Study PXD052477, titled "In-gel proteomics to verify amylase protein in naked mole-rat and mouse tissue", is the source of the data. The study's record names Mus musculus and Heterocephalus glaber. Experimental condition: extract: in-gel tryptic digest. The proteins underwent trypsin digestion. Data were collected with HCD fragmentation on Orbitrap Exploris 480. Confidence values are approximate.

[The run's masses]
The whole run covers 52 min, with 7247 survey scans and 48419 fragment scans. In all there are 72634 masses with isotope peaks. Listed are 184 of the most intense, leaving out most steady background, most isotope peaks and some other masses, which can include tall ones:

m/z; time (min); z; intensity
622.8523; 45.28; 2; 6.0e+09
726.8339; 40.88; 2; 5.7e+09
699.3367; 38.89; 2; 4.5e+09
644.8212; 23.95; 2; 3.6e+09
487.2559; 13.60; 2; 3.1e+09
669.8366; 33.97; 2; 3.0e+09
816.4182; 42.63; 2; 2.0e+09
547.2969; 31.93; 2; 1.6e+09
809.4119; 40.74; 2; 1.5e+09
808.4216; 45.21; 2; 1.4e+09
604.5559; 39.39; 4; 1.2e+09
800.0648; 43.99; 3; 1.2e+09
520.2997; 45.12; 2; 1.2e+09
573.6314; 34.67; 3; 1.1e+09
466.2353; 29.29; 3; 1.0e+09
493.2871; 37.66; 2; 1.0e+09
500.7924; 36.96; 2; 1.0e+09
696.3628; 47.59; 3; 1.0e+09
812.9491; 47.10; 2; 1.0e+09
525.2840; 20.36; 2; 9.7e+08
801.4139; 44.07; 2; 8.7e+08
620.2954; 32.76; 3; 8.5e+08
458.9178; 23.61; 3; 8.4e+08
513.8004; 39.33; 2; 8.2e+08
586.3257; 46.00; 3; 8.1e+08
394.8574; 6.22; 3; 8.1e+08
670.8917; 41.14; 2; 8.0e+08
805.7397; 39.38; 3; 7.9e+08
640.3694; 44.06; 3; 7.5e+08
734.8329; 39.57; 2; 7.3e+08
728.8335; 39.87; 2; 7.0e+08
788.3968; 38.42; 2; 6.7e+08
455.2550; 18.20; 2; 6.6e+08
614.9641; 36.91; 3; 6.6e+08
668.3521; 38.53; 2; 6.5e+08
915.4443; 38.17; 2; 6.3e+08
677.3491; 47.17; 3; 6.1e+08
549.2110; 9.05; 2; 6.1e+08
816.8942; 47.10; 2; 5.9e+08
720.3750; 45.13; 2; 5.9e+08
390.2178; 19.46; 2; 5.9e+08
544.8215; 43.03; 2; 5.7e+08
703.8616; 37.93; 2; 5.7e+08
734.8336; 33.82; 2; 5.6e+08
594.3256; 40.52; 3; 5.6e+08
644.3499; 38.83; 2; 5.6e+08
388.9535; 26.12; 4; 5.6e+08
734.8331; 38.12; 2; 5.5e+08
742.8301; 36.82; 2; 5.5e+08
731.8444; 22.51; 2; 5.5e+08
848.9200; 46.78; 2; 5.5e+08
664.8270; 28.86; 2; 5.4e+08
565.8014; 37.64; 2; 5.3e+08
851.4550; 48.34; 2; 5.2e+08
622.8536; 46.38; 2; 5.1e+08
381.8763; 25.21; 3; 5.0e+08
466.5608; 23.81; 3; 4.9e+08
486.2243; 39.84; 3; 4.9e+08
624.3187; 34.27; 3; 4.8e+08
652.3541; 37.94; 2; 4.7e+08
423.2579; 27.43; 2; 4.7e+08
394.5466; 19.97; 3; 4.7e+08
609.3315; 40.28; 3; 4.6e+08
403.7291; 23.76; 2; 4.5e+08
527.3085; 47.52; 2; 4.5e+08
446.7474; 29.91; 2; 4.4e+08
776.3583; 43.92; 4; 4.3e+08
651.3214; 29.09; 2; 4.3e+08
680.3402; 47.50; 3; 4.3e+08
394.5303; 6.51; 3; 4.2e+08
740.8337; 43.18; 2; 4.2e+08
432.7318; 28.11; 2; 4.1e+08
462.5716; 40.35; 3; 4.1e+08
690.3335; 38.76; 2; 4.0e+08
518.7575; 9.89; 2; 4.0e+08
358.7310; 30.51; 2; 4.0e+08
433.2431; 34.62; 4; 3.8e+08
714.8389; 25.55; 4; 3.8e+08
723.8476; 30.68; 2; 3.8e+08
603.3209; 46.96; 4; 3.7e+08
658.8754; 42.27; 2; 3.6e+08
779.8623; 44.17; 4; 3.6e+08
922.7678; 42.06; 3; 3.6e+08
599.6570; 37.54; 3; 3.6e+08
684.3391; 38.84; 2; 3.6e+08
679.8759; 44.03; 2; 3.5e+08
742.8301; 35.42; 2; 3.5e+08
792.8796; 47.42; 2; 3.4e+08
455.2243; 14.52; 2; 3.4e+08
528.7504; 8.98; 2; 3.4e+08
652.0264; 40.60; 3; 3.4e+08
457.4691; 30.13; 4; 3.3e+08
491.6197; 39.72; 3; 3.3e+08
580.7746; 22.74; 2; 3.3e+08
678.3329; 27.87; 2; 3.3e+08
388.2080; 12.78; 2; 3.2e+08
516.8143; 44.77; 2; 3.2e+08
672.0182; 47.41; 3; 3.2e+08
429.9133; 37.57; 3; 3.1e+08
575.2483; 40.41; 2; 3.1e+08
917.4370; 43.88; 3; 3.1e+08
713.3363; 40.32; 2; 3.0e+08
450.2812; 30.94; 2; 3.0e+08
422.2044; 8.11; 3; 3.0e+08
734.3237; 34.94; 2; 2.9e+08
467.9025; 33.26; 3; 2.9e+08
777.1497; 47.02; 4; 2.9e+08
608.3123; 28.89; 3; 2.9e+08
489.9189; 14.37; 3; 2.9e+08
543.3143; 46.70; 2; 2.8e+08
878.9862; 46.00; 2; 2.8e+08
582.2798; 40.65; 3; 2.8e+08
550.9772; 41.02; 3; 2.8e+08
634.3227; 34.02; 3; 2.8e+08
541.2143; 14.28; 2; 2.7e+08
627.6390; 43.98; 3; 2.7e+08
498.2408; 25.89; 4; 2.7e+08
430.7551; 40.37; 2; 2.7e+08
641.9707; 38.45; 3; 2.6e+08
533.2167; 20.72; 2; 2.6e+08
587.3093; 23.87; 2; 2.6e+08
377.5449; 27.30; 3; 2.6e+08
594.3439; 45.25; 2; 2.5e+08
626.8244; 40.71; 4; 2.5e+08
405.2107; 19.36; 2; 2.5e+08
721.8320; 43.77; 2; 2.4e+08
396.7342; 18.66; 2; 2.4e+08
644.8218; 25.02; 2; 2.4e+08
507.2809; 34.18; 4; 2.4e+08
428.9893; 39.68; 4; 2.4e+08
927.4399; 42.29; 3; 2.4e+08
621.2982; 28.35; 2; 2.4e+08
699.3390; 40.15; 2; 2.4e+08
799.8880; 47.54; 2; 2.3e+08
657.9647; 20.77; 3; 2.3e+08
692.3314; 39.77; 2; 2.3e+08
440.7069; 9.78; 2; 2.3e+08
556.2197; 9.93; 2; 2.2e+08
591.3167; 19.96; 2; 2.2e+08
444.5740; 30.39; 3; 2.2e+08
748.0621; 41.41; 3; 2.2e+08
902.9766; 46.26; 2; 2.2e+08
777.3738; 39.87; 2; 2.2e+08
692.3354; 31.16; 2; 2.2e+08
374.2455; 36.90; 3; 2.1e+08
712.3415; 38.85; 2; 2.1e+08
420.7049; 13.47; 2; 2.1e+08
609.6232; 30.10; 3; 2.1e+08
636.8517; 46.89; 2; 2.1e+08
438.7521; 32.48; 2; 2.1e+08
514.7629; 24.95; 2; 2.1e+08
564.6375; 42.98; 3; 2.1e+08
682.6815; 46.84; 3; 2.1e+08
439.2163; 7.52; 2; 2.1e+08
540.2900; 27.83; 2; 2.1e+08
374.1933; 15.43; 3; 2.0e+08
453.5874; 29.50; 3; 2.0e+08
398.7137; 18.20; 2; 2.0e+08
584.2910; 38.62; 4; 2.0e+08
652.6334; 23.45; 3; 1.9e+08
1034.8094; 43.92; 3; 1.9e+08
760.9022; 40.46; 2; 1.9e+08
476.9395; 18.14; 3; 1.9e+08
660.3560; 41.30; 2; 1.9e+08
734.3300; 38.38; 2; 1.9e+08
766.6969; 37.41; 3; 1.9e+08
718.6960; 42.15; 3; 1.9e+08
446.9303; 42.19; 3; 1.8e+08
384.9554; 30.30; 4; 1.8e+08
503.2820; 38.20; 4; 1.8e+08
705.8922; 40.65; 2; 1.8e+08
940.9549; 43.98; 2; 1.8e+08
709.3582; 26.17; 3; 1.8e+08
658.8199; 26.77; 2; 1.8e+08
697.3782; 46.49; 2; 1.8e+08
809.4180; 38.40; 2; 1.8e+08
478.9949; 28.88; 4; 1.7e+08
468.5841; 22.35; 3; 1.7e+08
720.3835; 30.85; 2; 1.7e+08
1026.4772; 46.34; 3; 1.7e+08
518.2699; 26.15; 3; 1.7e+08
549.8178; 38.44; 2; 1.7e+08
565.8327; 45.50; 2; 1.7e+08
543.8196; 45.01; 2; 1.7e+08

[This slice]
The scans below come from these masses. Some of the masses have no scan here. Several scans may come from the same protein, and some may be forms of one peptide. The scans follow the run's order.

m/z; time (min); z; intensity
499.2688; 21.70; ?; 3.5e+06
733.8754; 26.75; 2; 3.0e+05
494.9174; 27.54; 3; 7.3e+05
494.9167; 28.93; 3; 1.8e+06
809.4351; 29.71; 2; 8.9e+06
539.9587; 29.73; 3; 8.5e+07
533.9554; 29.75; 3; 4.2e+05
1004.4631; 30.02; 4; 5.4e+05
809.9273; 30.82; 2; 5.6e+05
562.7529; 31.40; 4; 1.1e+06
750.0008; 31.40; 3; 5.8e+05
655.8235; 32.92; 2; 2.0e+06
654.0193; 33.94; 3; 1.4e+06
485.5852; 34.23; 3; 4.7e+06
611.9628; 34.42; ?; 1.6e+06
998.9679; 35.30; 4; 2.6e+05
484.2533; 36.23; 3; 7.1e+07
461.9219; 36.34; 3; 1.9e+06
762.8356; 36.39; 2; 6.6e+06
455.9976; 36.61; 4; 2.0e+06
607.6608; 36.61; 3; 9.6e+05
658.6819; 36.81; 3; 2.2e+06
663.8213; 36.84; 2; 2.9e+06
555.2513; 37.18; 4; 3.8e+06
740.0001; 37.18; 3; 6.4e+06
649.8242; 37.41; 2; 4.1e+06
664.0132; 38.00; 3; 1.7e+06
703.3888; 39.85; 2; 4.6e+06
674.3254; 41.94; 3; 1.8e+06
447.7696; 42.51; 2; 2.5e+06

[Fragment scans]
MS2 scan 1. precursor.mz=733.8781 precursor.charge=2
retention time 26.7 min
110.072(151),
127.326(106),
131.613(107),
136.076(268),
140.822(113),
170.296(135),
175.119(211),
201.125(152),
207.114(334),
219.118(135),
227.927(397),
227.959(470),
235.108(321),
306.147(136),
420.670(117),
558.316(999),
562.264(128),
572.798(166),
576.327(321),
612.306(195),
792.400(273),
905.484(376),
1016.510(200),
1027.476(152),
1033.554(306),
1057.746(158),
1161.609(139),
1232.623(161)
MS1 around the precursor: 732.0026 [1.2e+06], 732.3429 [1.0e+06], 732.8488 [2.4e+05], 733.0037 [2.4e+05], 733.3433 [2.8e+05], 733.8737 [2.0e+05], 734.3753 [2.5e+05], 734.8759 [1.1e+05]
Interpreted peaks: 175.12: y1 +R | 576.33: y4 +W(ox)AK | 792.40: y6 +TD | 905.48: y7 +L | 1033.55: y8 +Q | 1161.61: y9 +Q | 1232.62: y10 +A | 235.11: b2 +AY | 306.15: b3 +A | 562.26: b5 +QQ | 558.32: y4-18 | 1016.51: y8-17 | 572.80: y9-17^2 | 207.11: a2 | 136.08: Y immonium
Possible peptides: {"AYAQQLTDW(ox)AKR": "35%"}

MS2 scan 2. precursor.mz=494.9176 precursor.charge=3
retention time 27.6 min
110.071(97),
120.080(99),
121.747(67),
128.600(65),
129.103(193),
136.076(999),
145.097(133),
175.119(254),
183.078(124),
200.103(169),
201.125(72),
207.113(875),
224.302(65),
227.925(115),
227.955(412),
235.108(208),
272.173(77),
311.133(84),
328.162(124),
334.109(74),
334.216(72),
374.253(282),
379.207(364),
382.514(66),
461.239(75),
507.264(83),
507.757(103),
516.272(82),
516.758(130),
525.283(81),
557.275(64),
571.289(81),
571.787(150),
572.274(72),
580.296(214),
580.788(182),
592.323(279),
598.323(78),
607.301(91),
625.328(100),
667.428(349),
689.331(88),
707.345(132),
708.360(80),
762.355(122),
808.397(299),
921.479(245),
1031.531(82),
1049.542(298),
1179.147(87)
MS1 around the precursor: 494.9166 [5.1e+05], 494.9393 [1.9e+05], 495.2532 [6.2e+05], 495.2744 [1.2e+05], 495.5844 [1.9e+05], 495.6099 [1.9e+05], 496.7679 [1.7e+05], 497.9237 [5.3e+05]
Interpreted peaks: 175.12: y1 +R | 374.25: y3 +AK | 592.32: y4 +W(diox) | 707.35: y5 +D | 808.40: y6 +T | 921.48: y7 +L | 461.24: y7^2 | 1049.54: y8 +Q | 235.11: b2 +AY | 689.33: y5-18 | 1031.53: y8-18 | 516.27: y8-18^2 | 516.76: y8-17^2 | 580.30: y9-18^2 | 580.79: y9-17^2 | 207.11: a2 | 200.10: internal AQ | 328.16: internal AQQ | 136.08: Y immonium
Possible peptides: {"AYAQQLTDW(diox)AKR": "90%"}

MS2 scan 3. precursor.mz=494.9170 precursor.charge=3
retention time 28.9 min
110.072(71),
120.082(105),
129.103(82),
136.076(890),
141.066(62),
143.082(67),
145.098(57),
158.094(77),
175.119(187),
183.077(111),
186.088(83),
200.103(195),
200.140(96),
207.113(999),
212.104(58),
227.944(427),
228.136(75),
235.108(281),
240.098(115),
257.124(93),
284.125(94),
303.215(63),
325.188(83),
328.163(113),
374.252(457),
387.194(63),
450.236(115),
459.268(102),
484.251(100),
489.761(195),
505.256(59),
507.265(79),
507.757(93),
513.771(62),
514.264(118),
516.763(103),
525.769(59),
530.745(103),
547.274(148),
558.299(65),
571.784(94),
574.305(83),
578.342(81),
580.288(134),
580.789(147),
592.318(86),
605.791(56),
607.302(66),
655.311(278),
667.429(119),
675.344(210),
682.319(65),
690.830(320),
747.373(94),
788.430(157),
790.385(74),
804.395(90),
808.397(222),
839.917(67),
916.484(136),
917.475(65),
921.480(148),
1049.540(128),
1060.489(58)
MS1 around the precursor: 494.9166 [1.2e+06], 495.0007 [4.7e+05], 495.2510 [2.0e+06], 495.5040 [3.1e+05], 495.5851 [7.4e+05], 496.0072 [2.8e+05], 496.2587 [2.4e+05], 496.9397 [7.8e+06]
Same precursor as scan 2. The peaks in common include that scan's b2, y1, y3, y4, y6, y7 and y8.
Interpreted peaks: 175.12: y1 +R | 303.22: y2 +K | 374.25: y3 +A | 592.32: y4 +W(diox) | 808.40: y6 +TD | 921.48: y7 +L | 1049.54: y8 +Q | 235.11: b2 +AY | 675.34: b6 | 158.09: y1-17 | 790.39: y6-18 | 516.76: y8-17^2 | 580.79: y9-17^2 | 207.11: a2 | 200.10: internal AQ | 200.14: internal AK | 257.12: internal QQ | 328.16: internal AQQ | 136.08: Y immonium
Possible peptides: {"AYAQQLTDW(diox)AKR": "90%"}

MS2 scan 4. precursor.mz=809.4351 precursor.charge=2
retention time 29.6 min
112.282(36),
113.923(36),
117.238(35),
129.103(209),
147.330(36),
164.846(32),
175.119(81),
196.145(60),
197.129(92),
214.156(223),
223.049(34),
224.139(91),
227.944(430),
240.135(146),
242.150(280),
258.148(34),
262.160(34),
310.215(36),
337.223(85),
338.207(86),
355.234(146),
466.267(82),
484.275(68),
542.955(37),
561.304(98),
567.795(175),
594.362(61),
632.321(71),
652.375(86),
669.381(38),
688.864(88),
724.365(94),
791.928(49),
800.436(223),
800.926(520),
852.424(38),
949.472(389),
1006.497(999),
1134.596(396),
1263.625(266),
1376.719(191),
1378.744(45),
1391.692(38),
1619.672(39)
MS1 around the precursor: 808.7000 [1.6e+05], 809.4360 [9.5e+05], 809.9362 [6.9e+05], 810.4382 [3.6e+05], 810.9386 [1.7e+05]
Interpreted peaks: 175.12: y1 +R | 561.30: y5 | 724.37: y6 +Y | 852.42: y7 +Q | 949.47: y8 +P | 1006.50: y9 +G | 1134.60: y10 +K | 567.80: y10^2 | 1263.63: y11 +E | 632.32: y11^2 | 1376.72: y12 +I | 688.86: y12^2 | 242.15: b2 +QL | 355.23: b3 +I | 484.28: b4 +E | 224.14: b2-18 | 337.22: b3-18 | 338.21: b3-17 | 466.27: b4-18 | 594.36: b5-18 | 652.38: b6-17 | 214.16: a2 | 800.44: parent-18^2 | 800.93: parent-17^2
Possible peptides: {"QLIEKGPQYGSLER": "99%"}

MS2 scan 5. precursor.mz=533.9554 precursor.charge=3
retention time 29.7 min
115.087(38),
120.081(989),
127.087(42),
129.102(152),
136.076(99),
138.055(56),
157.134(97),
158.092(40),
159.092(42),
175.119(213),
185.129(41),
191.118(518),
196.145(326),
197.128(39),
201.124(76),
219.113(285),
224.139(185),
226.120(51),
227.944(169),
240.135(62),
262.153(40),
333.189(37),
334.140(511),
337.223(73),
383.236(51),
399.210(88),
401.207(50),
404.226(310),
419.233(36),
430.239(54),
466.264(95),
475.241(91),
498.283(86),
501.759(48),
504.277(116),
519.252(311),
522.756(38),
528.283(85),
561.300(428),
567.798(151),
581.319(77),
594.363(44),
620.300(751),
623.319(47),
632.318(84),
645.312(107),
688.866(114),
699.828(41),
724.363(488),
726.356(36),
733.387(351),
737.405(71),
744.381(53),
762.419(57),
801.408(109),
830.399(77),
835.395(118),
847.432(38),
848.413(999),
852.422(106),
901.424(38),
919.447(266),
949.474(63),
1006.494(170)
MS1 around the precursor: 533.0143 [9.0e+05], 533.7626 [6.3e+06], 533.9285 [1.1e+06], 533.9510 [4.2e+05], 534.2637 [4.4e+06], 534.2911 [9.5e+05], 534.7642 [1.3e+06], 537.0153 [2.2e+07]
Interpreted peaks: -
Possible peptides: unknown

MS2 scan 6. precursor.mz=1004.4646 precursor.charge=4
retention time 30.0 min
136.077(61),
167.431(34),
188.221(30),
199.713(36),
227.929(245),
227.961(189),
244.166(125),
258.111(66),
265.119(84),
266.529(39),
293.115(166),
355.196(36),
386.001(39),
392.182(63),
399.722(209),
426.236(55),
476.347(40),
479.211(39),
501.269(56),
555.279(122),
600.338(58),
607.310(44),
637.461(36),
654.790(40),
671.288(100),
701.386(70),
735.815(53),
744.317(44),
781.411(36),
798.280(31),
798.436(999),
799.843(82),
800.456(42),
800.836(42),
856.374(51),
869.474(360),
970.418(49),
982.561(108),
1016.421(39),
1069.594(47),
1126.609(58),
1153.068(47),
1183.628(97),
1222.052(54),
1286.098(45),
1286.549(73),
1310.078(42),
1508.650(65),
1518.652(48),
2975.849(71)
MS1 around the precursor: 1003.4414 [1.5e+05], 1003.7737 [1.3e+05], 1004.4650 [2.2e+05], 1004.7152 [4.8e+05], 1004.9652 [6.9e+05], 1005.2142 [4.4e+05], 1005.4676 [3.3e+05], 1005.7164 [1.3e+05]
Interpreted peaks: 244.17: y2 +PK | 501.27: y4 +QE | 600.34: y5 +V | 701.39: y6 +T | 798.44: y7 +P | 399.72: y7^2 | 869.47: y8 +A | 982.56: y9 +L | 1069.59: y10 +S | 1126.61: y11 +G | 1183.63: y12 +G | 293.12: b2 +YE | 392.18: b3 +V | 479.21: b4 +S | 607.31: b5 +K | 970.42: b8 +SEM(ox) | 671.29: b11^2 +ENQ | 735.82: b12^2 +E | 799.84: b13^2 +Q | 856.37: b14^2 +I | 355.20: y3-18 | 781.41: y7-17 | 426.24: y8-18^2 | 1508.65: b27-17^2 | 265.12: a2 | 258.11: internal QE | 555.28: internal PTVQE | 136.08: Y immonium
Possible peptides: {"YEVSKSEM(ox)ENQEQIEESKEQESSSGGSLAPTVQEPK": "99%"}

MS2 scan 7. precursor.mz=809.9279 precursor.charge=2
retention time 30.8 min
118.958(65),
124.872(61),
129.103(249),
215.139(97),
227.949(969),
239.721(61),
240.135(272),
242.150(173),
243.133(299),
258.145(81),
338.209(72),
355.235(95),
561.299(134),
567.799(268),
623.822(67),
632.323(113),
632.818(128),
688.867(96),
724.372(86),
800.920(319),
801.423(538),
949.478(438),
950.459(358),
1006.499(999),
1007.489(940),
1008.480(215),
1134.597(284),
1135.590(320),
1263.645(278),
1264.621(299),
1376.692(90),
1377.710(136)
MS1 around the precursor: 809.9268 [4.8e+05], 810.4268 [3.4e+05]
Relative to scan 4, the neutral mass is about 0.99 Da heavier. Shared peaks include that scan's y8, y9, y10, y10^2, y11, y11^2, y12 and y12^2. Shifted by that mass: that scan's b2 to 243.13.
Interpreted peaks: 561.30: y5 | 724.37: y6 +Y | 949.48: y8 +PQ | 1006.50: y9 +G | 1134.60: y10 +K | 567.80: y10^2 | 1263.65: y11 +E | 632.32: y11^2 | 1376.69: y12 +I | 688.87: y12^2 | 243.13: b2 +Q(deam)L | 338.21: b3-18 | 215.14: a2 | 800.92: parent-18^2 | 801.42: parent-17^2 | 240.14: internal EK-18 | 258.15: internal EK | 1135.59: y10+i
Possible peptides: {"Q(deam)LIEKGPQYGSLER": "60%", "QLIEKGPQYGSLER at M+1": "25%"}

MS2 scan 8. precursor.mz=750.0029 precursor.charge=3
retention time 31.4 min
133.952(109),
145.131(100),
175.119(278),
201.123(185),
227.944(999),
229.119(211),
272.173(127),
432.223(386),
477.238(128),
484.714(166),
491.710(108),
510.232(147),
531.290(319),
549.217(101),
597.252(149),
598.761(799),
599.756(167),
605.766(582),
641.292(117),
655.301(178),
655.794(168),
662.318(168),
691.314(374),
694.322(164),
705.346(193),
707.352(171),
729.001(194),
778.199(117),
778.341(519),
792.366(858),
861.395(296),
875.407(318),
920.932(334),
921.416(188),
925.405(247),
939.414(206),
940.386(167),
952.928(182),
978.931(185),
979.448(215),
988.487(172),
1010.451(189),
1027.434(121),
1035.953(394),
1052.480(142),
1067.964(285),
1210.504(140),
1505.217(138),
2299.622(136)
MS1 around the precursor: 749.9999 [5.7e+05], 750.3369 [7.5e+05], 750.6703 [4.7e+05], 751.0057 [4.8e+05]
Interpreted peaks: 175.12: y1 +R | 432.22: y3 +QE | 531.29: y4 +V | 705.35: y5 +C(pam) | 792.37: y6 +S | 939.41: y7 +M(ox) | 1052.48: y8 +L | 641.29: y10^2 +ND | 952.93: y15^2 | 1010.45: y16^2 +D | 1067.96: y17^2 +D | 229.12: b2 +ID | 694.32: b6 | 598.76: b10^2 | 655.30: b11^2 +L | 875.41: y7-64 | 988.49: y8-64 | 920.93: y15-64^2 | 201.12: a2
Possible peptides: {"IDDGHRLC(cam)NDLM(ox)SC(pam)VQER": "90%"}

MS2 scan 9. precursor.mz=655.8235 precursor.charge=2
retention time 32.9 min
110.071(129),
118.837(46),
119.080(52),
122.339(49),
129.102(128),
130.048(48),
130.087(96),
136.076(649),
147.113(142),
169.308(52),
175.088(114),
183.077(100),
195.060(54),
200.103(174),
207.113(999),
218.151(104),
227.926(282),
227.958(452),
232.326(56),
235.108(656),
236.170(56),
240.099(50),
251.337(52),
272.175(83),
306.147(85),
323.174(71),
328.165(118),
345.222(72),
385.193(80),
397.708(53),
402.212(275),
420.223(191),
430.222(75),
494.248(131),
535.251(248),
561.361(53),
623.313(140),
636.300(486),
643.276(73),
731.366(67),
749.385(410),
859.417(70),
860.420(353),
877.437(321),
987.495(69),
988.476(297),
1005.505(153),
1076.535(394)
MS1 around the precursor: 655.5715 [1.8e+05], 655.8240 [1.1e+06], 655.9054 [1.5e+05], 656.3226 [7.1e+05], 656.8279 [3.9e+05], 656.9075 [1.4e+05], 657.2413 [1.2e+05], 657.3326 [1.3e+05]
Compared with scan 3, the neutral mass is about 172.10 Da lighter. Recurring here: that scan's b2. Moved by the same mass: scan 3's y4 to 420.22 (y3 here), y6 to 636.30 (y5 here), y7 to 749.39 (y6 here), y8 to 877.44 (y7 here).
Interpreted peaks: 147.11: y1 +K | 218.15: y2 +A | 420.22: y3 +W(ox) | 535.25: y4 +D | 636.30: y5 +T | 749.39: y6 +L | 877.44: y7 +Q | 1005.51: y8 +Q | 1076.54: y9 +A | 235.11: b2 +AY | 306.15: b3 +A | 129.10: y1-18 | 130.09: y1-17 | 402.21: y3-18 | 731.37: y6-18 | 860.42: y7-17 | 430.22: y7-18^2 | 987.50: y8-18 | 988.48: y8-17 | 494.25: y8-18^2 | 207.11: a2 | 200.10: internal AQ | 136.08: Y immonium
Possible peptides: {"AYAQQLTDW(ox)AK": "90%"}

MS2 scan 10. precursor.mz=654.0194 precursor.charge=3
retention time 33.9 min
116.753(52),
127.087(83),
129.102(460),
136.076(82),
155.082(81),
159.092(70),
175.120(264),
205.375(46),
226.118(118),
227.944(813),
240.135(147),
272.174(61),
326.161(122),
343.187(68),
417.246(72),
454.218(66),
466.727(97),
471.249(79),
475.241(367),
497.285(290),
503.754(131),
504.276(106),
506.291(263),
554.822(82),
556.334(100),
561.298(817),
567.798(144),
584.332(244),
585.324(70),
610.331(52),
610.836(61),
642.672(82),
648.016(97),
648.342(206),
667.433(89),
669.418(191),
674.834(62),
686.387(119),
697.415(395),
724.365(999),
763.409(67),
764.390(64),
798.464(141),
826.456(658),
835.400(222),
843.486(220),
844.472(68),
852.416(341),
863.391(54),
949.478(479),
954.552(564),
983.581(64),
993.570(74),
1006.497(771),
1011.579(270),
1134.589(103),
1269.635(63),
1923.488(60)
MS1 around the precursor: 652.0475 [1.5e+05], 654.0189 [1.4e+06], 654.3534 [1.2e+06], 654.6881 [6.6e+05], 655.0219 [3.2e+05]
Compared with scan 4, the neutral mass is about 342.18 Da heavier. The peaks in common include scan 4's y1, y5, y6, y7, y8, y9, y10 and y10^2. Shifted by that mass: that scan's b2 to 584.33 (b4 here), b3 to 697.42 (b5 here), b4 to 826.46 (b6 here).
Interpreted peaks: 175.12: y1 +R | 417.25: y3 +LE | 504.28: y4 +S | 561.30: y5 +G | 724.37: y6 +Y | 852.42: y7 +Q | 949.48: y8 +P | 475.24: y8^2 | 1006.50: y9 +G | 503.75: y9^2 | 1134.59: y10 +K | 567.80: y10^2 | 343.19: b2 +WR | 471.25: b3 +Q | 584.33: b4 +L | 697.42: b5 +I | 826.46: b6 +E | 954.55: b7 +K | 1011.58: b8 +G | 506.29: b8^2 | 554.82: b9^2 +P | 835.40: y7-17 | 466.73: y8-17^2 | 326.16: b2-17 | 454.22: b3-17 | 993.57: b8-18 | 497.29: b8-18^2 | 610.33: b10-17^2 | 763.41: b13-18^2 | 556.33: a4 | 669.42: a5 | 798.46: a6 | 983.58: a8 | 648.02: parent-18^3 | 648.34: parent-17^3 | 127.09: internal GP-28 | 155.08: internal GP | 226.12: internal PQ | 136.08: Y immonium | 159.09: W immonium | 610.84: b10-17^2+i
Possible peptides: {"WRQLIEKGPQYGSLER": "99%"}

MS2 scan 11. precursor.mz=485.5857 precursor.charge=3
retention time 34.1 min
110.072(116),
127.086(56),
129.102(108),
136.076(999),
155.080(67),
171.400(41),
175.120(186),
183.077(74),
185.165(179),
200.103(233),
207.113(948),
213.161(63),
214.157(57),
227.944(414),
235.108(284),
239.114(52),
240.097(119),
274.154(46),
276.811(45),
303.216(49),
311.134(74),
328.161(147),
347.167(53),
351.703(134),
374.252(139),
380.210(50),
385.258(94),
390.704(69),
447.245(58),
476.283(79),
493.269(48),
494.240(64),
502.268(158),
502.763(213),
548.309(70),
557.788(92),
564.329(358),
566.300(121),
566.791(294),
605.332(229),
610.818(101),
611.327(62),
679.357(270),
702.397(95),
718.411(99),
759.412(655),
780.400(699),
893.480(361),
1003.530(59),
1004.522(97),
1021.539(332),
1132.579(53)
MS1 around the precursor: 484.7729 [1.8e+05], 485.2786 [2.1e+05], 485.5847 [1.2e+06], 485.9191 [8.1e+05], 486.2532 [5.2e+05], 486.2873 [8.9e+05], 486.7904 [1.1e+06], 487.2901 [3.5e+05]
Against scan 3, the neutral mass is about 27.99 Da lighter. Recurring here: that scan's b2, y1, y2 and y3. Moved by the same mass: scan 3's y4 to 564.33, y6 to 780.40, y7 to 893.48, y8 to 1021.54.
Interpreted peaks: 175.12: y1 +R | 303.22: y2 +K | 374.25: y3 +A | 564.33: y4 +W(kyn) | 679.36: y5 +D | 780.40: y6 +T | 390.70: y6^2 | 893.48: y7 +L | 447.25: y7^2 | 1021.54: y8 +Q | 610.82: y10^2 +AQ | 235.11: b2 +AY | 274.15: y4-17^2 | 1003.53: y8-18 | 1004.52: y8-17 | 502.27: y8-18^2 | 502.76: y8-17^2 | 1132.58: y9-17 | 566.30: y9-18^2 | 566.79: y9-17^2 | 207.11: a2 | 200.10: internal AQ | 328.16: internal AQQ | 136.08: Y immonium
Possible peptides: {"AYAQQLTDW(kyn)AKR": "90%"}

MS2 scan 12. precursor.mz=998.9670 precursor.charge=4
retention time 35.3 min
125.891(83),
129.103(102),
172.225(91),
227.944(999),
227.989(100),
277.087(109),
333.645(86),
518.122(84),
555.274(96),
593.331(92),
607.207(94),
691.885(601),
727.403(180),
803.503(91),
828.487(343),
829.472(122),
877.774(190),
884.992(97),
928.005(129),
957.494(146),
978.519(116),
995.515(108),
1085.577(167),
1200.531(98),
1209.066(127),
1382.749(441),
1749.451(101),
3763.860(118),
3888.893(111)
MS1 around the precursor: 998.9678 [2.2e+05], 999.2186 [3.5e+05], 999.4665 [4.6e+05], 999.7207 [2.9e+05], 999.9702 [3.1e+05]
Interpreted peaks: 828.49: y7 | 691.89: y12^2 | 727.40: y13^2 +A | 928.01: y18^2 | 607.21: b5 | 129.10: y1-18
Possible peptides: {"SEM(ox)ENQEQIEESKEQESSSGGSLAPTVQEPKDVLEK": "60%"}

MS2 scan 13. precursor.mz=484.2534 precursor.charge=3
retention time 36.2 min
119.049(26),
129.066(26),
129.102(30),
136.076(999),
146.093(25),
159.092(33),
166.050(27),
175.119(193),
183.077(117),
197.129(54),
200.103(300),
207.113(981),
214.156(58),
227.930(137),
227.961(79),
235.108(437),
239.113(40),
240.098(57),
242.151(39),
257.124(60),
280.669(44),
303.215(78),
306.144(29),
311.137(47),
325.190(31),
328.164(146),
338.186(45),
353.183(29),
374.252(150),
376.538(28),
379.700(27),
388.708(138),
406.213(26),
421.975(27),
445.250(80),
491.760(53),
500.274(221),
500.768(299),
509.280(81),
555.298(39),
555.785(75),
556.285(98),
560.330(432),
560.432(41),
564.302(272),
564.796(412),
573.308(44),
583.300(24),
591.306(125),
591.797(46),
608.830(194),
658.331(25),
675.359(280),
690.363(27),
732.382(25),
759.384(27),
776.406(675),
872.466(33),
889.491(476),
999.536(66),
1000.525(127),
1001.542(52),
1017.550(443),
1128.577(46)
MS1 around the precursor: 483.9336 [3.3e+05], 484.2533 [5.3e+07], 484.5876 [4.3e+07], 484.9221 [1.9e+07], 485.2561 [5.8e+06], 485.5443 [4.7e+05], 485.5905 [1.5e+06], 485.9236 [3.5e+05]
Compared with scan 11, this peptide measures about 4.00 Da lighter. The peaks in common include scan 11's b2, y1, y2 and y3. Shifted by that mass, divided by the ion's charge: scan 11's y4 to 560.33, y6^2 to 388.71, y7 to 889.49, y7^2 to 445.25, y8 to 1017.55.
Interpreted peaks: 175.12: y1 +R | 303.22: y2 +K | 374.25: y3 +A | 560.33: y4 +W | 280.67: y4^2 | 338.19: y5^2 +D | 388.71: y6^2 +T | 889.49: y7 +L | 445.25: y7^2 | 1017.55: y8 +Q | 509.28: y8^2 | 573.31: y9^2 +Q | 608.83: y10^2 +A | 690.36: y11^2 +Y | 235.11: b2 +AY | 306.14: b3 +A | 776.41: b7 | 759.38: y6-17 | 379.70: y6-18^2 | 872.47: y7-17 | 999.54: y8-18 | 1000.53: y8-17 | 500.27: y8-18^2 | 500.77: y8-17^2 | 1128.58: y9-17 | 564.30: y9-18^2 | 564.80: y9-17^2 | 658.33: b6-17 | 207.11: a2 | 200.10: internal AQ | 214.16: internal QL-28 | 242.15: internal QL | 257.12: internal QQ | 328.16: internal AQQ | 136.08: Y immonium | 159.09: W immonium
Possible peptides: {"AYAQQLTDWAKR": "99%"}

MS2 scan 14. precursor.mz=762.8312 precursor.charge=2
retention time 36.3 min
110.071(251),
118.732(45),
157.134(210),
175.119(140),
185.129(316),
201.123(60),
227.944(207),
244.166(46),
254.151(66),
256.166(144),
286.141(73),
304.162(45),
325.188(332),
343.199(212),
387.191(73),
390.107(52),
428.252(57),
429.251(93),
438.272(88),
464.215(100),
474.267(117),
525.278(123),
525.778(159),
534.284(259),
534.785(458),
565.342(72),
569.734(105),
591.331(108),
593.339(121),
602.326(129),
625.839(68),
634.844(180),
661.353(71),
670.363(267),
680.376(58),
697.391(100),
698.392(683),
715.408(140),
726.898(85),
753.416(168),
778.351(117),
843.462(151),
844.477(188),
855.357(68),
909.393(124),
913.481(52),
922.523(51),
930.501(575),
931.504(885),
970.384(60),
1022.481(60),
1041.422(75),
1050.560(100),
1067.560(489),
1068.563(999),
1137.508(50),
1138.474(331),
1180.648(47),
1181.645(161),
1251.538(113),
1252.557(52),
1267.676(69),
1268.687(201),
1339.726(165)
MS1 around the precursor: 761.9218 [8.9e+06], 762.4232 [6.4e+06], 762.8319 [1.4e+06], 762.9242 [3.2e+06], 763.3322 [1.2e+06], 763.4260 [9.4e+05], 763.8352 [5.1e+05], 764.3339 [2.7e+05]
Interpreted peaks: 175.12: y1 +R | 304.16: y2 +E | 778.35: y6 | 909.39: y7 +M | 1022.48: y8 +L | 1137.51: y9 +D | 1251.54: y10 +N
Possible peptides: {"LC(cam)NDLMSC(cam)VQER": "90%"}
Apparently also in the isolation window: ALASIHSQLQGLER, charge 2, m/z 761.92; its peaks: 185.13: b2 | 256.17: b3 | 343.20: b4 | 474.27: y4 | 593.34: b6 | 602.33: y5 | 680.38: b7 | 715.41: y6 | 930.50: y8 | 1067.56: y9 | 1180.65: y10 | 1267.68: y11

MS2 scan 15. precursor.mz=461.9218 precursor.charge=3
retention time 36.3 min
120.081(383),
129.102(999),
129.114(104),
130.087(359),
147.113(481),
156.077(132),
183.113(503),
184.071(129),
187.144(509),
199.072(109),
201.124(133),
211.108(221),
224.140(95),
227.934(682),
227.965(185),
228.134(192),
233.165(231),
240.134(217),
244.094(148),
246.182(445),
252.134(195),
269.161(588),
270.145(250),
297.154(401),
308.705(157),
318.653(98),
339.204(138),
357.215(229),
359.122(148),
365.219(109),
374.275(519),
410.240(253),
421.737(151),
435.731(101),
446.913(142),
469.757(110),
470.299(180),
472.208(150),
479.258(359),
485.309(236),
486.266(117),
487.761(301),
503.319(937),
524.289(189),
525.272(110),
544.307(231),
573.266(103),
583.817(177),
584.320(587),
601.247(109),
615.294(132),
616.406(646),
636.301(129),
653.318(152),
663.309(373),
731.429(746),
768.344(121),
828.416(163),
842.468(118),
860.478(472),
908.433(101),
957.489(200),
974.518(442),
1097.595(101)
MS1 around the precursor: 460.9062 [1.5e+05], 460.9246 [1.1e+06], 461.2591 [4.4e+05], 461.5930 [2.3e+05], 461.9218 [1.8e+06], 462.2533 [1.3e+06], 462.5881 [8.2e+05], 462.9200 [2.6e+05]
Interpreted peaks: 147.11: y1 +K | 246.18: y2 +V | 374.28: y3 +K | 503.32: y4 +E | 616.41: y5 +L | 308.71: y5^2 | 731.43: y6 +D | 860.48: y7 +E | 974.52: y8 +N | 487.76: y8^2 | 544.31: y9^2 +L | 184.07: b2 +NS(-h2o) | 297.15: b3 +L | 410.24: b4 +L | 524.29: b5 +N | 653.32: b6 +E | 768.34: b7 +D | 129.10: y1-18 | 130.09: y1-17 | 485.31: y4-18 | 357.22: y6-18^2 | 842.47: y7-18 | 421.74: y7-18^2 | 957.49: y8-17 | 636.30: b6-17 | 156.08: a2 | 269.16: a3 | 183.11: internal S(-h2o)L | 228.13: internal LN | 244.09: internal NE | 359.12: internal NED | 470.30: internal LEKV
Possible peptides: {"NS(-h2o)LLNEDLEKVK": "85%"}

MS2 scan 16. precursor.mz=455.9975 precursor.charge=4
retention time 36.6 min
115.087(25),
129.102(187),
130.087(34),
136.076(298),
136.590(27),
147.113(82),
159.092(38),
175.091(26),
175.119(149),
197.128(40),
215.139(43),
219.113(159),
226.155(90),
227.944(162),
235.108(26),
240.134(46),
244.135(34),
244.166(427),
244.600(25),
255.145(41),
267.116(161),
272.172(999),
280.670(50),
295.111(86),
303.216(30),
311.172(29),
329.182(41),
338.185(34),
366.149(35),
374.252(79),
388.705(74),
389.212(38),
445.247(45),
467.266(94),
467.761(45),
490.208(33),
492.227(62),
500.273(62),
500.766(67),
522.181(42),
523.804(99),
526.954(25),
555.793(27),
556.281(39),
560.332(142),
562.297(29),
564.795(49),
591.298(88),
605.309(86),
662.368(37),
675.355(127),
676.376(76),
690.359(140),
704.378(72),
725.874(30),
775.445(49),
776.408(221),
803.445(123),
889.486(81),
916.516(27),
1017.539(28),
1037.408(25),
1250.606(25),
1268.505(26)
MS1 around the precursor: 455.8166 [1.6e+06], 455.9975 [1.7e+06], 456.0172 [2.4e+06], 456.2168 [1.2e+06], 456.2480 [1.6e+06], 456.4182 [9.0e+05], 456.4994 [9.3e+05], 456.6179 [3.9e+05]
Compared with scan 13, this peptide measures about 370.22 Da heavier. Shared peaks include that scan's y4, y4^2, y5^2, y6^2, y7, y7^2, y8 and y11^2. Moved by the same mass: scan 13's b3 to 676.38 (b6 here).
Interpreted peaks: 175.12: y1 +R | 303.22: y2 +K | 374.25: y3 +A | 560.33: y4 +W | 280.67: y4^2 | 675.36: y5 +D | 338.19: y5^2 | 776.41: y6 +T | 388.71: y6^2 | 889.49: y7 +L | 445.25: y7^2 | 1017.54: y8 +Q | 690.36: y11^2 +YAQ | 725.87: y12^2 +A | 526.95: y13^3 +K | 676.38: b6 | 329.18: y5-18^2 | 500.27: y8-18^2 | 500.77: y8-17^2 | 564.80: b10-18^2 | 215.14: a2 | 136.08: Y immonium | 159.09: W immonium
Possible peptides: {"IEKAYAQQLTDWAKR": "99%"}

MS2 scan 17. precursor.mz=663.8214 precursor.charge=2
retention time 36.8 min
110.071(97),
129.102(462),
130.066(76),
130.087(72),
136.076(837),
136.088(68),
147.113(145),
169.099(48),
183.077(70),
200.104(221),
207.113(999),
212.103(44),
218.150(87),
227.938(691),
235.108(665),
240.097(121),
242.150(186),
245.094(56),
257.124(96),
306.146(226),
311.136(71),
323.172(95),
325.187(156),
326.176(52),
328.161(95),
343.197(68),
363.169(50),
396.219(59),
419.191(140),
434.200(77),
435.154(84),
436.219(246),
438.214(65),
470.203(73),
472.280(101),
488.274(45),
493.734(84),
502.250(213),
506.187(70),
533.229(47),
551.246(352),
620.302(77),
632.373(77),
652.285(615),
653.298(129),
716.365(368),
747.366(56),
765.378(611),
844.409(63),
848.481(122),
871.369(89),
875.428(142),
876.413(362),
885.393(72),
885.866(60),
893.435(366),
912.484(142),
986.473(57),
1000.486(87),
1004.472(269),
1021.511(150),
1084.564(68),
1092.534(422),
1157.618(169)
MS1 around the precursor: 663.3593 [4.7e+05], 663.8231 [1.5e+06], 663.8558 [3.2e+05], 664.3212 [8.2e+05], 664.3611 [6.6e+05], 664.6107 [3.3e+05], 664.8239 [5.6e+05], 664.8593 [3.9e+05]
Compared with scan 3, this peptide measures about 156.10 Da lighter. Recurring here: scan 3's b2. Moved by the same mass: scan 3's y2 to 147.11 (y1 here), y3 to 218.15 (y2 here), y4 to 436.22 (y3 here), y7 to 765.38 (y6 here), y8 to 893.44 (y7 here).
Interpreted peaks: 147.11: y1 +K | 218.15: y2 +A | 436.22: y3 +W(diox) | 551.25: y4 +D | 765.38: y6 +LT | 893.44: y7 +Q | 1092.53: y9 +AQ | 235.11: b2 +AY | 306.15: b3 +A | 434.20: b4 +Q | 129.10: y1-18 | 130.09: y1-17 | 419.19: y3-17 | 747.37: y6-18 | 875.43: y7-18 | 876.41: y7-17 | 438.21: y7-18^2 | 1004.47: y8-17 | 502.25: y8-18^2 | 207.11: a2 | 200.10: internal AQ | 242.15: internal QL | 257.12: internal QQ | 325.19: internal QLT-18 | 328.16: internal AQQ | 343.20: internal QLT | 363.17: internal YAQ | 435.15: internal TDW(diox) | 506.19: internal TDW(diox)A | 136.08: Y immonium
Possible peptides: {"AYAQQLTDW(diox)AK": "90%"}

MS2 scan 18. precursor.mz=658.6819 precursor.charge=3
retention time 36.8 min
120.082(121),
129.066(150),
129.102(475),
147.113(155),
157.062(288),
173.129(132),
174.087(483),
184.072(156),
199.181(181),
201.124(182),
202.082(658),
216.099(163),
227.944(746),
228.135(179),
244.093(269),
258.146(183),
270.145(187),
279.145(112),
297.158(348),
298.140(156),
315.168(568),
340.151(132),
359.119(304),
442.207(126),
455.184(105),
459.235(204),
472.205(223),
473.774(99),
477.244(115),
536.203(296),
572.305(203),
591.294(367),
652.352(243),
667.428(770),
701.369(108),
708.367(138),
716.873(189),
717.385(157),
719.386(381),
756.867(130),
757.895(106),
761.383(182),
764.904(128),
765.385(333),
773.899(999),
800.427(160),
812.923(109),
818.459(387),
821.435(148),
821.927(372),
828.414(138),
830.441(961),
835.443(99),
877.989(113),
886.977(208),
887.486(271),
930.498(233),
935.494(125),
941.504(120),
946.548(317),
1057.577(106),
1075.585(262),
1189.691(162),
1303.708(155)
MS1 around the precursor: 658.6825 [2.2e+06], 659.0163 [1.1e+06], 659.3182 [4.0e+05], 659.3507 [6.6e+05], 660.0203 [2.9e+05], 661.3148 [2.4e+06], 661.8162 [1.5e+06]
Interpreted peaks: 147.11: y1 +K | 477.24: y3 +W(ox)Q | 591.29: y4 +N | 719.39: y5 +K | 818.46: y6 +V | 946.55: y7 +K | 473.77: y7^2 | 1075.59: y8 +E | 1303.71: y10 +DL | 652.35: y10^2 | 716.87: y11^2 +E | 773.90: y12^2 +N | 830.44: y13^2 +L | 886.98: y14^2 +L | 930.50: y15^2 +S | 202.08: b2 +NS | 315.17: b3 +L | 129.10: y1-18 | 258.15: y2-17 | 459.24: y3-18 | 1057.58: y8-18 | 708.37: y11-17^2 | 764.90: y12-18^2 | 765.39: y12-17^2 | 821.44: y13-18^2 | 821.93: y13-17^2 | 877.99: y14-18^2 | 184.07: b2-18 | 297.16: b3-18 | 298.14: b3-17 | 174.09: a2 | 173.13: internal SL-28 | 201.12: internal SL | 216.10: internal NE-28 | 228.14: internal LN | 244.09: internal NE | 359.12: internal NED | 472.21: internal LNED | 887.49: y14^2+i
Possible peptides: {"NSLLNEDLEKVKNW(ox)QK": "75%"}

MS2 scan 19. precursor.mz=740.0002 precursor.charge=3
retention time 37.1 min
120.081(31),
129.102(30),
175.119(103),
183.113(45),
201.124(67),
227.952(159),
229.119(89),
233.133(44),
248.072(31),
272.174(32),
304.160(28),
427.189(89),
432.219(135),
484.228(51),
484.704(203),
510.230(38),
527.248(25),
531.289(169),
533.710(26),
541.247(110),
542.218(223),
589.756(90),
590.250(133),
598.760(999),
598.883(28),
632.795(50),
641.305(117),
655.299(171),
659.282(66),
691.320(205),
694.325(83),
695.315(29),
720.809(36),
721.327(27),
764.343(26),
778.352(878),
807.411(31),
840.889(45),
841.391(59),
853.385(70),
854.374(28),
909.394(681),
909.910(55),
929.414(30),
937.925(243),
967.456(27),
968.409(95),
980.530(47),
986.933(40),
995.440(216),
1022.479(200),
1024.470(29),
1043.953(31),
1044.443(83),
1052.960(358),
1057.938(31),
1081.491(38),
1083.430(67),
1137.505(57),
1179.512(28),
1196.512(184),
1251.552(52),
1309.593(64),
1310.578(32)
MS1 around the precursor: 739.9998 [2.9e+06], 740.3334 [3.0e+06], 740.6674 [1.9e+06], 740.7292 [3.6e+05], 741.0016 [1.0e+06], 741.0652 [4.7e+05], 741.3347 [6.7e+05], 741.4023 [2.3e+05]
Compared with scan 14, this peptide measures about 693.33 Da heavier. Recurring here: scan 14's y1, y2, y6, y7, y8, y9 and y10.
Interpreted peaks: 175.12: y1 +R | 304.16: y2 +E | 432.22: y3 +Q | 531.29: y4 +V | 691.32: y5 +C(cam) | 778.35: y6 +S | 909.39: y7 +M | 1022.48: y8 +L | 1137.51: y9 +D | 1251.55: y10 +N | 840.89: y13^2 +RLC(cam) | 937.93: y15^2 +GH | 995.44: y16^2 +D | 1052.96: y17^2 +D | 229.12: b2 +ID | 694.33: b6 | 807.41: b7 +L | 967.46: b8 +C(cam) | 484.23: b8^2 | 1081.49: b9 +N | 541.25: b9^2 | 1196.51: b10 +D | 598.76: b10^2 | 1309.59: b11 +L | 655.30: b11^2 | 764.34: b13^2 +MS | 929.41: y15-17^2 | 986.93: y16-17^2 | 1043.95: y17-18^2 | 1044.44: y17-17^2 | 589.76: b10-18^2 | 590.25: b10-17^2 | 201.12: a2 | 248.07: internal SC(cam) | 841.39: y13^2+i
Possible peptides: {"IDDGHRLC(cam)NDLMSC(cam)VQER": "99%"}

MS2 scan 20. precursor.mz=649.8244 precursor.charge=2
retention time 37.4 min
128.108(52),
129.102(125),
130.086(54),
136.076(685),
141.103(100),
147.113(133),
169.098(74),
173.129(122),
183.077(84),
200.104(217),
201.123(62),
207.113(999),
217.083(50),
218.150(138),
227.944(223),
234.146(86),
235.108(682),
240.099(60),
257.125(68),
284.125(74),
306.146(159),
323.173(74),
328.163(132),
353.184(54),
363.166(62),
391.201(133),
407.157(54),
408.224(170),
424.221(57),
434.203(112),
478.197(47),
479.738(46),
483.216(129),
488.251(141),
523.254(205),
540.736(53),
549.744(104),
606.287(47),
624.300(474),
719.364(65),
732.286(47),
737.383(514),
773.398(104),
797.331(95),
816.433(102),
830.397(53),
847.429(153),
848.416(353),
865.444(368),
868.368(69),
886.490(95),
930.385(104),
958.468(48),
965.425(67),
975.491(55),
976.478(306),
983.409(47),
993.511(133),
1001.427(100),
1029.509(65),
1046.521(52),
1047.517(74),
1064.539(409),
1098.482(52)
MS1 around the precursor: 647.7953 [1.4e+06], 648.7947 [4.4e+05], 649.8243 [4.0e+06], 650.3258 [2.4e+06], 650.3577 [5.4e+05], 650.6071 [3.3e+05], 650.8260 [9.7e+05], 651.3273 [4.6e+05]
Against scan 11, the neutral mass is about 156.10 Da lighter. The peaks in common include scan 11's b2. Moved by the same mass: scan 11's y2 to 147.11 (y1 here), y3 to 218.15 (y2 here), y4 to 408.22 (y3 here), y5 to 523.25 (y4 here), y6 to 624.30 (y5 here).
Interpreted peaks: 147.11: y1 +K | 218.15: y2 +A | 408.22: y3 +W(kyn) | 523.25: y4 +D | 624.30: y5 +T | 737.38: y6 +L | 865.44: y7 +Q | 993.51: y8 +Q | 1064.54: y9 +A | 235.11: b2 +AY | 306.15: b3 +A | 434.20: b4 +Q | 129.10: y1-18 | 130.09: y1-17 | 201.12: y2-17 | 391.20: y3-17 | 606.29: y5-18 | 847.43: y7-18 | 848.42: y7-17 | 424.22: y7-18^2 | 975.49: y8-18 | 976.48: y8-17 | 488.25: y8-18^2 | 1046.52: y9-18 | 1047.52: y9-17 | 207.11: a2 | 200.10: internal AQ | 217.08: internal TD | 257.13: internal QQ | 328.16: internal AQQ | 363.17: internal YAQ | 407.16: internal TDW(kyn) | 478.20: internal TDW(kyn)A | 136.08: Y immonium
Possible peptides: {"AYAQQLTDW(kyn)AK": "90%"}

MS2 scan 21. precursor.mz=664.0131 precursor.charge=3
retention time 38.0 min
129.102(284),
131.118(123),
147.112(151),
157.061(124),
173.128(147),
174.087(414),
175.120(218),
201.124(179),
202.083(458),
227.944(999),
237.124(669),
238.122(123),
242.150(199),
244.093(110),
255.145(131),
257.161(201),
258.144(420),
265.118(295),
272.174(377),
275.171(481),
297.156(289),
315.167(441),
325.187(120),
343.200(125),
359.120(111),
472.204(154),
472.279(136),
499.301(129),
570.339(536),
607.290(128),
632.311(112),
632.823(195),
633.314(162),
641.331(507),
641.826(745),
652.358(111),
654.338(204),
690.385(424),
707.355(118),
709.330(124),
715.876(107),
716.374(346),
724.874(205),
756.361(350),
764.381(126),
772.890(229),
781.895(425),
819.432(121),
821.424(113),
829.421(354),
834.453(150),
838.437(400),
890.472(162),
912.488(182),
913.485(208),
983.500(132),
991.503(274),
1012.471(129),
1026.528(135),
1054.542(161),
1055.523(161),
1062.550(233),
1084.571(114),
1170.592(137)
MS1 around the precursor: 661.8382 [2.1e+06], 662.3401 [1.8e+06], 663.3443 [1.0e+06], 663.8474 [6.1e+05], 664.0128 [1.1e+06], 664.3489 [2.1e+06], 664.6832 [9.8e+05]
Interpreted peaks: 147.11: y1 +K | 275.17: y2 +Q | 607.29: y4 +NW(diox) | 834.45: y6 +VK | 724.87: y11^2 | 781.90: y12^2 +N | 838.44: y13^2 +L | 202.08: b2 +NS | 315.17: b3 +L | 129.10: y1-18 | 257.16: y2-18 | 258.14: y2-17 | 715.88: y11-18^2 | 772.89: y12-18^2 | 297.16: b3-18 | 174.09: a2 | 359.12: internal NED | 472.20: internal LNED
Possible peptides: {"NSLLNEDLEKVKNW(diox)QK": "85%"}

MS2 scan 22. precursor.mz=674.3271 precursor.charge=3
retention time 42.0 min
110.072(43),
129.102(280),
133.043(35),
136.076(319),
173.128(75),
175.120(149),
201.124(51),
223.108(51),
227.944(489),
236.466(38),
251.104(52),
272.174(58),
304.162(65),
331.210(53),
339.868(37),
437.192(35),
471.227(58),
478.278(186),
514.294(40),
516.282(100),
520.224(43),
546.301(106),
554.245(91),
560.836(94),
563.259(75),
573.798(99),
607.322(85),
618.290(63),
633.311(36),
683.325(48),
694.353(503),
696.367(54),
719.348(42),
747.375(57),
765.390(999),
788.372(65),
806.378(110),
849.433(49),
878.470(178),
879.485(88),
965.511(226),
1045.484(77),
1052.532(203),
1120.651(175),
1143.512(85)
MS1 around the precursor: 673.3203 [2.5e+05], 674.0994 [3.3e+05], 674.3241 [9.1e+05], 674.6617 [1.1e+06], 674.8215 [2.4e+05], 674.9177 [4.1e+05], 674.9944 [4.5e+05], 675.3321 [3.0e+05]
Interpreted peaks: 175.12: y1 +R | 331.21: y3 +GV | 478.28: y4 +F | 607.32: y5 +E | 304.16: y5^2 | 694.35: y6 +S | 765.39: y7 +A | 878.47: y8 +I | 965.51: y9 +S | 1052.53: y10 +S | 618.29: b6 | 719.35: b7 +T | 806.38: b8 +S | 1143.51: b11 +YSS | 747.38: y7-18 | 788.37: b8-18 | 520.22: b10-17^2 | 563.26: b11-18^2 | 129.10: a2 | 173.13: internal SI-28 | 201.12: internal SI | 223.11: internal SY-28 | 251.10: internal SY | 136.08: Y immonium
Possible peptides: {"VGKM(ox)DATSYSSIASEFGVR": "99%"}

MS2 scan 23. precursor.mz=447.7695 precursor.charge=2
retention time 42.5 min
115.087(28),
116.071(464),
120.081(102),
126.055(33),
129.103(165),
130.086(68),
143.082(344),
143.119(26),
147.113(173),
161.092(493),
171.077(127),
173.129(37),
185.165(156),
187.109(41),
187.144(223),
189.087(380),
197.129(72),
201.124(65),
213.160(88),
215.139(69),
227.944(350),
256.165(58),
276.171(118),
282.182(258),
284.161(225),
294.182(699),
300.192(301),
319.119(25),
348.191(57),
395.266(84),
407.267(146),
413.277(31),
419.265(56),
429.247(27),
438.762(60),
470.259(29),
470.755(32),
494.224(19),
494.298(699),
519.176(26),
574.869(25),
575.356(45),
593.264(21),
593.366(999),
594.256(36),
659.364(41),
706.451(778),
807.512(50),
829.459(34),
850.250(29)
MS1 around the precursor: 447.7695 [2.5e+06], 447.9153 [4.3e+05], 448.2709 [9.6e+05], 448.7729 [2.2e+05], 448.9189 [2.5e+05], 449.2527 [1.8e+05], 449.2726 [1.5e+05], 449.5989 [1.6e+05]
Interpreted peaks: 147.11: y1 +K | 294.18: y2 +F | 407.27: y3 +I | 494.30: y4 +S | 593.37: y5 +V | 706.45: y6 +I | 189.09: b2 +ST | 129.10: y1-18 | 130.09: y1-17 | 276.17: y2-18 | 575.36: y5-18 | 171.08: b2-18 | 284.16: b3-18 | 470.26: b5-18 | 161.09: a2 | 438.76: parent-18^2 | 173.13: internal SI-28 | 185.17: internal IV-28 | 187.11: internal VS | 187.14: internal TI-28 | 197.13: internal TI-18 | 201.12: internal SI | 213.16: internal IV | 215.14: internal TI | 282.18: internal IVS-18 | 300.19: internal IVS | 348.19: internal SIF | 413.28: internal IVSI | 120.08: F immonium
Possible peptides: {"STIVSIFK": "99%"}

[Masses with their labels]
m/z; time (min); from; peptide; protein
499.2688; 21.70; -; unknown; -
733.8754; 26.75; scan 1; AYAQQLTDW(ox)AKR (only a guess); Pacsin1, if the peptide is right
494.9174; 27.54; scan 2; AYAQQLTDW(diox)AKR; Pacsin1
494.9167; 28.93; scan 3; AYAQQLTDW(diox)AKR; Pacsin1
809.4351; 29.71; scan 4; QLIEKGPQYGSLER; Pacsin1
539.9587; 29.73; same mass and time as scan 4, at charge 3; QLIEKGPQYGSLER; Pacsin1
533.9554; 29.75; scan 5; unknown; -
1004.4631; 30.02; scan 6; YEVSKSEM(ox)ENQEQIEESKEQESSSGGSLAPTVQEPK; Tmx3
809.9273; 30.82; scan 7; Q(deam)LIEKGPQYGSLER (uncertain); Pacsin1, if the peptide is right
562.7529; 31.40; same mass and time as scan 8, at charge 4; IDDGHRLC(cam)NDLM(ox)SC(pam)VQER; Pacsin1
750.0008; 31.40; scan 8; IDDGHRLC(cam)NDLM(ox)SC(pam)VQER; Pacsin1
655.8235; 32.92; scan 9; AYAQQLTDW(ox)AK; Pacsin1
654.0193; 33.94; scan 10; WRQLIEKGPQYGSLER; Pacsin1
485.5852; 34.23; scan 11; AYAQQLTDW(kyn)AKR; Pacsin1
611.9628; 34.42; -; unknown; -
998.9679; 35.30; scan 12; SEM(ox)ENQEQIEESKEQESSSGGSLAPTVQEPKDVLEK (uncertain); Tmx3, if the peptide is right
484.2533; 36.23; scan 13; AYAQQLTDWAKR; Pacsin1
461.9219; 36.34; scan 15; NS(-h2o)LLNEDLEKVK; Pacsin1
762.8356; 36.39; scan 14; LC(cam)NDLMSC(cam)VQER; Pacsin1
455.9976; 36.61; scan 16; IEKAYAQQLTDWAKR; Pacsin1
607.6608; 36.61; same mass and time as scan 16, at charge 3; IEKAYAQQLTDWAKR; Pacsin1
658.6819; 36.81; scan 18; NSLLNEDLEKVKNW(ox)QK (uncertain); Pacsin1, if the peptide is right
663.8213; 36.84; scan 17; AYAQQLTDW(diox)AK; Pacsin1
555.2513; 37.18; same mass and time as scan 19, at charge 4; IDDGHRLC(cam)NDLMSC(cam)VQER; Pacsin1
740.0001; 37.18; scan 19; IDDGHRLC(cam)NDLMSC(cam)VQER; Pacsin1
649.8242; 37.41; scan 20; AYAQQLTDW(kyn)AK; Pacsin1
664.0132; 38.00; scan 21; NSLLNEDLEKVKNW(diox)QK; Pacsin1
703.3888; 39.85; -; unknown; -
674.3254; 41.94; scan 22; VGKM(ox)DATSYSSIASEFGVR; Tmx3
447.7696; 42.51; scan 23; STIVSIFK; Tmx3

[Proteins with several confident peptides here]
- Scans 2, 3, 4, 8, 9, 10, 11, 13, 14, 15, 16, 17, 19, 20 and 21: 9 peptides of Protein kinase C and casein kinase substrate in neurons protein 1 (Pacsin1, Q61644, Mus musculus). These scans cover residues 29-46, 49-79 and 100-115 of its 441 residues. Scans 1, 7 and 18 may belong here too.
- Scans 6, 22 and 23: 3 peptides of Protein disulfide-isomerase TMX3 (Tmx3, Q8BXZ1, Mus musculus). These scans cover residues 82-100, 368-375 and 413-448 of its 456 residues. Scan 12 may belong here too.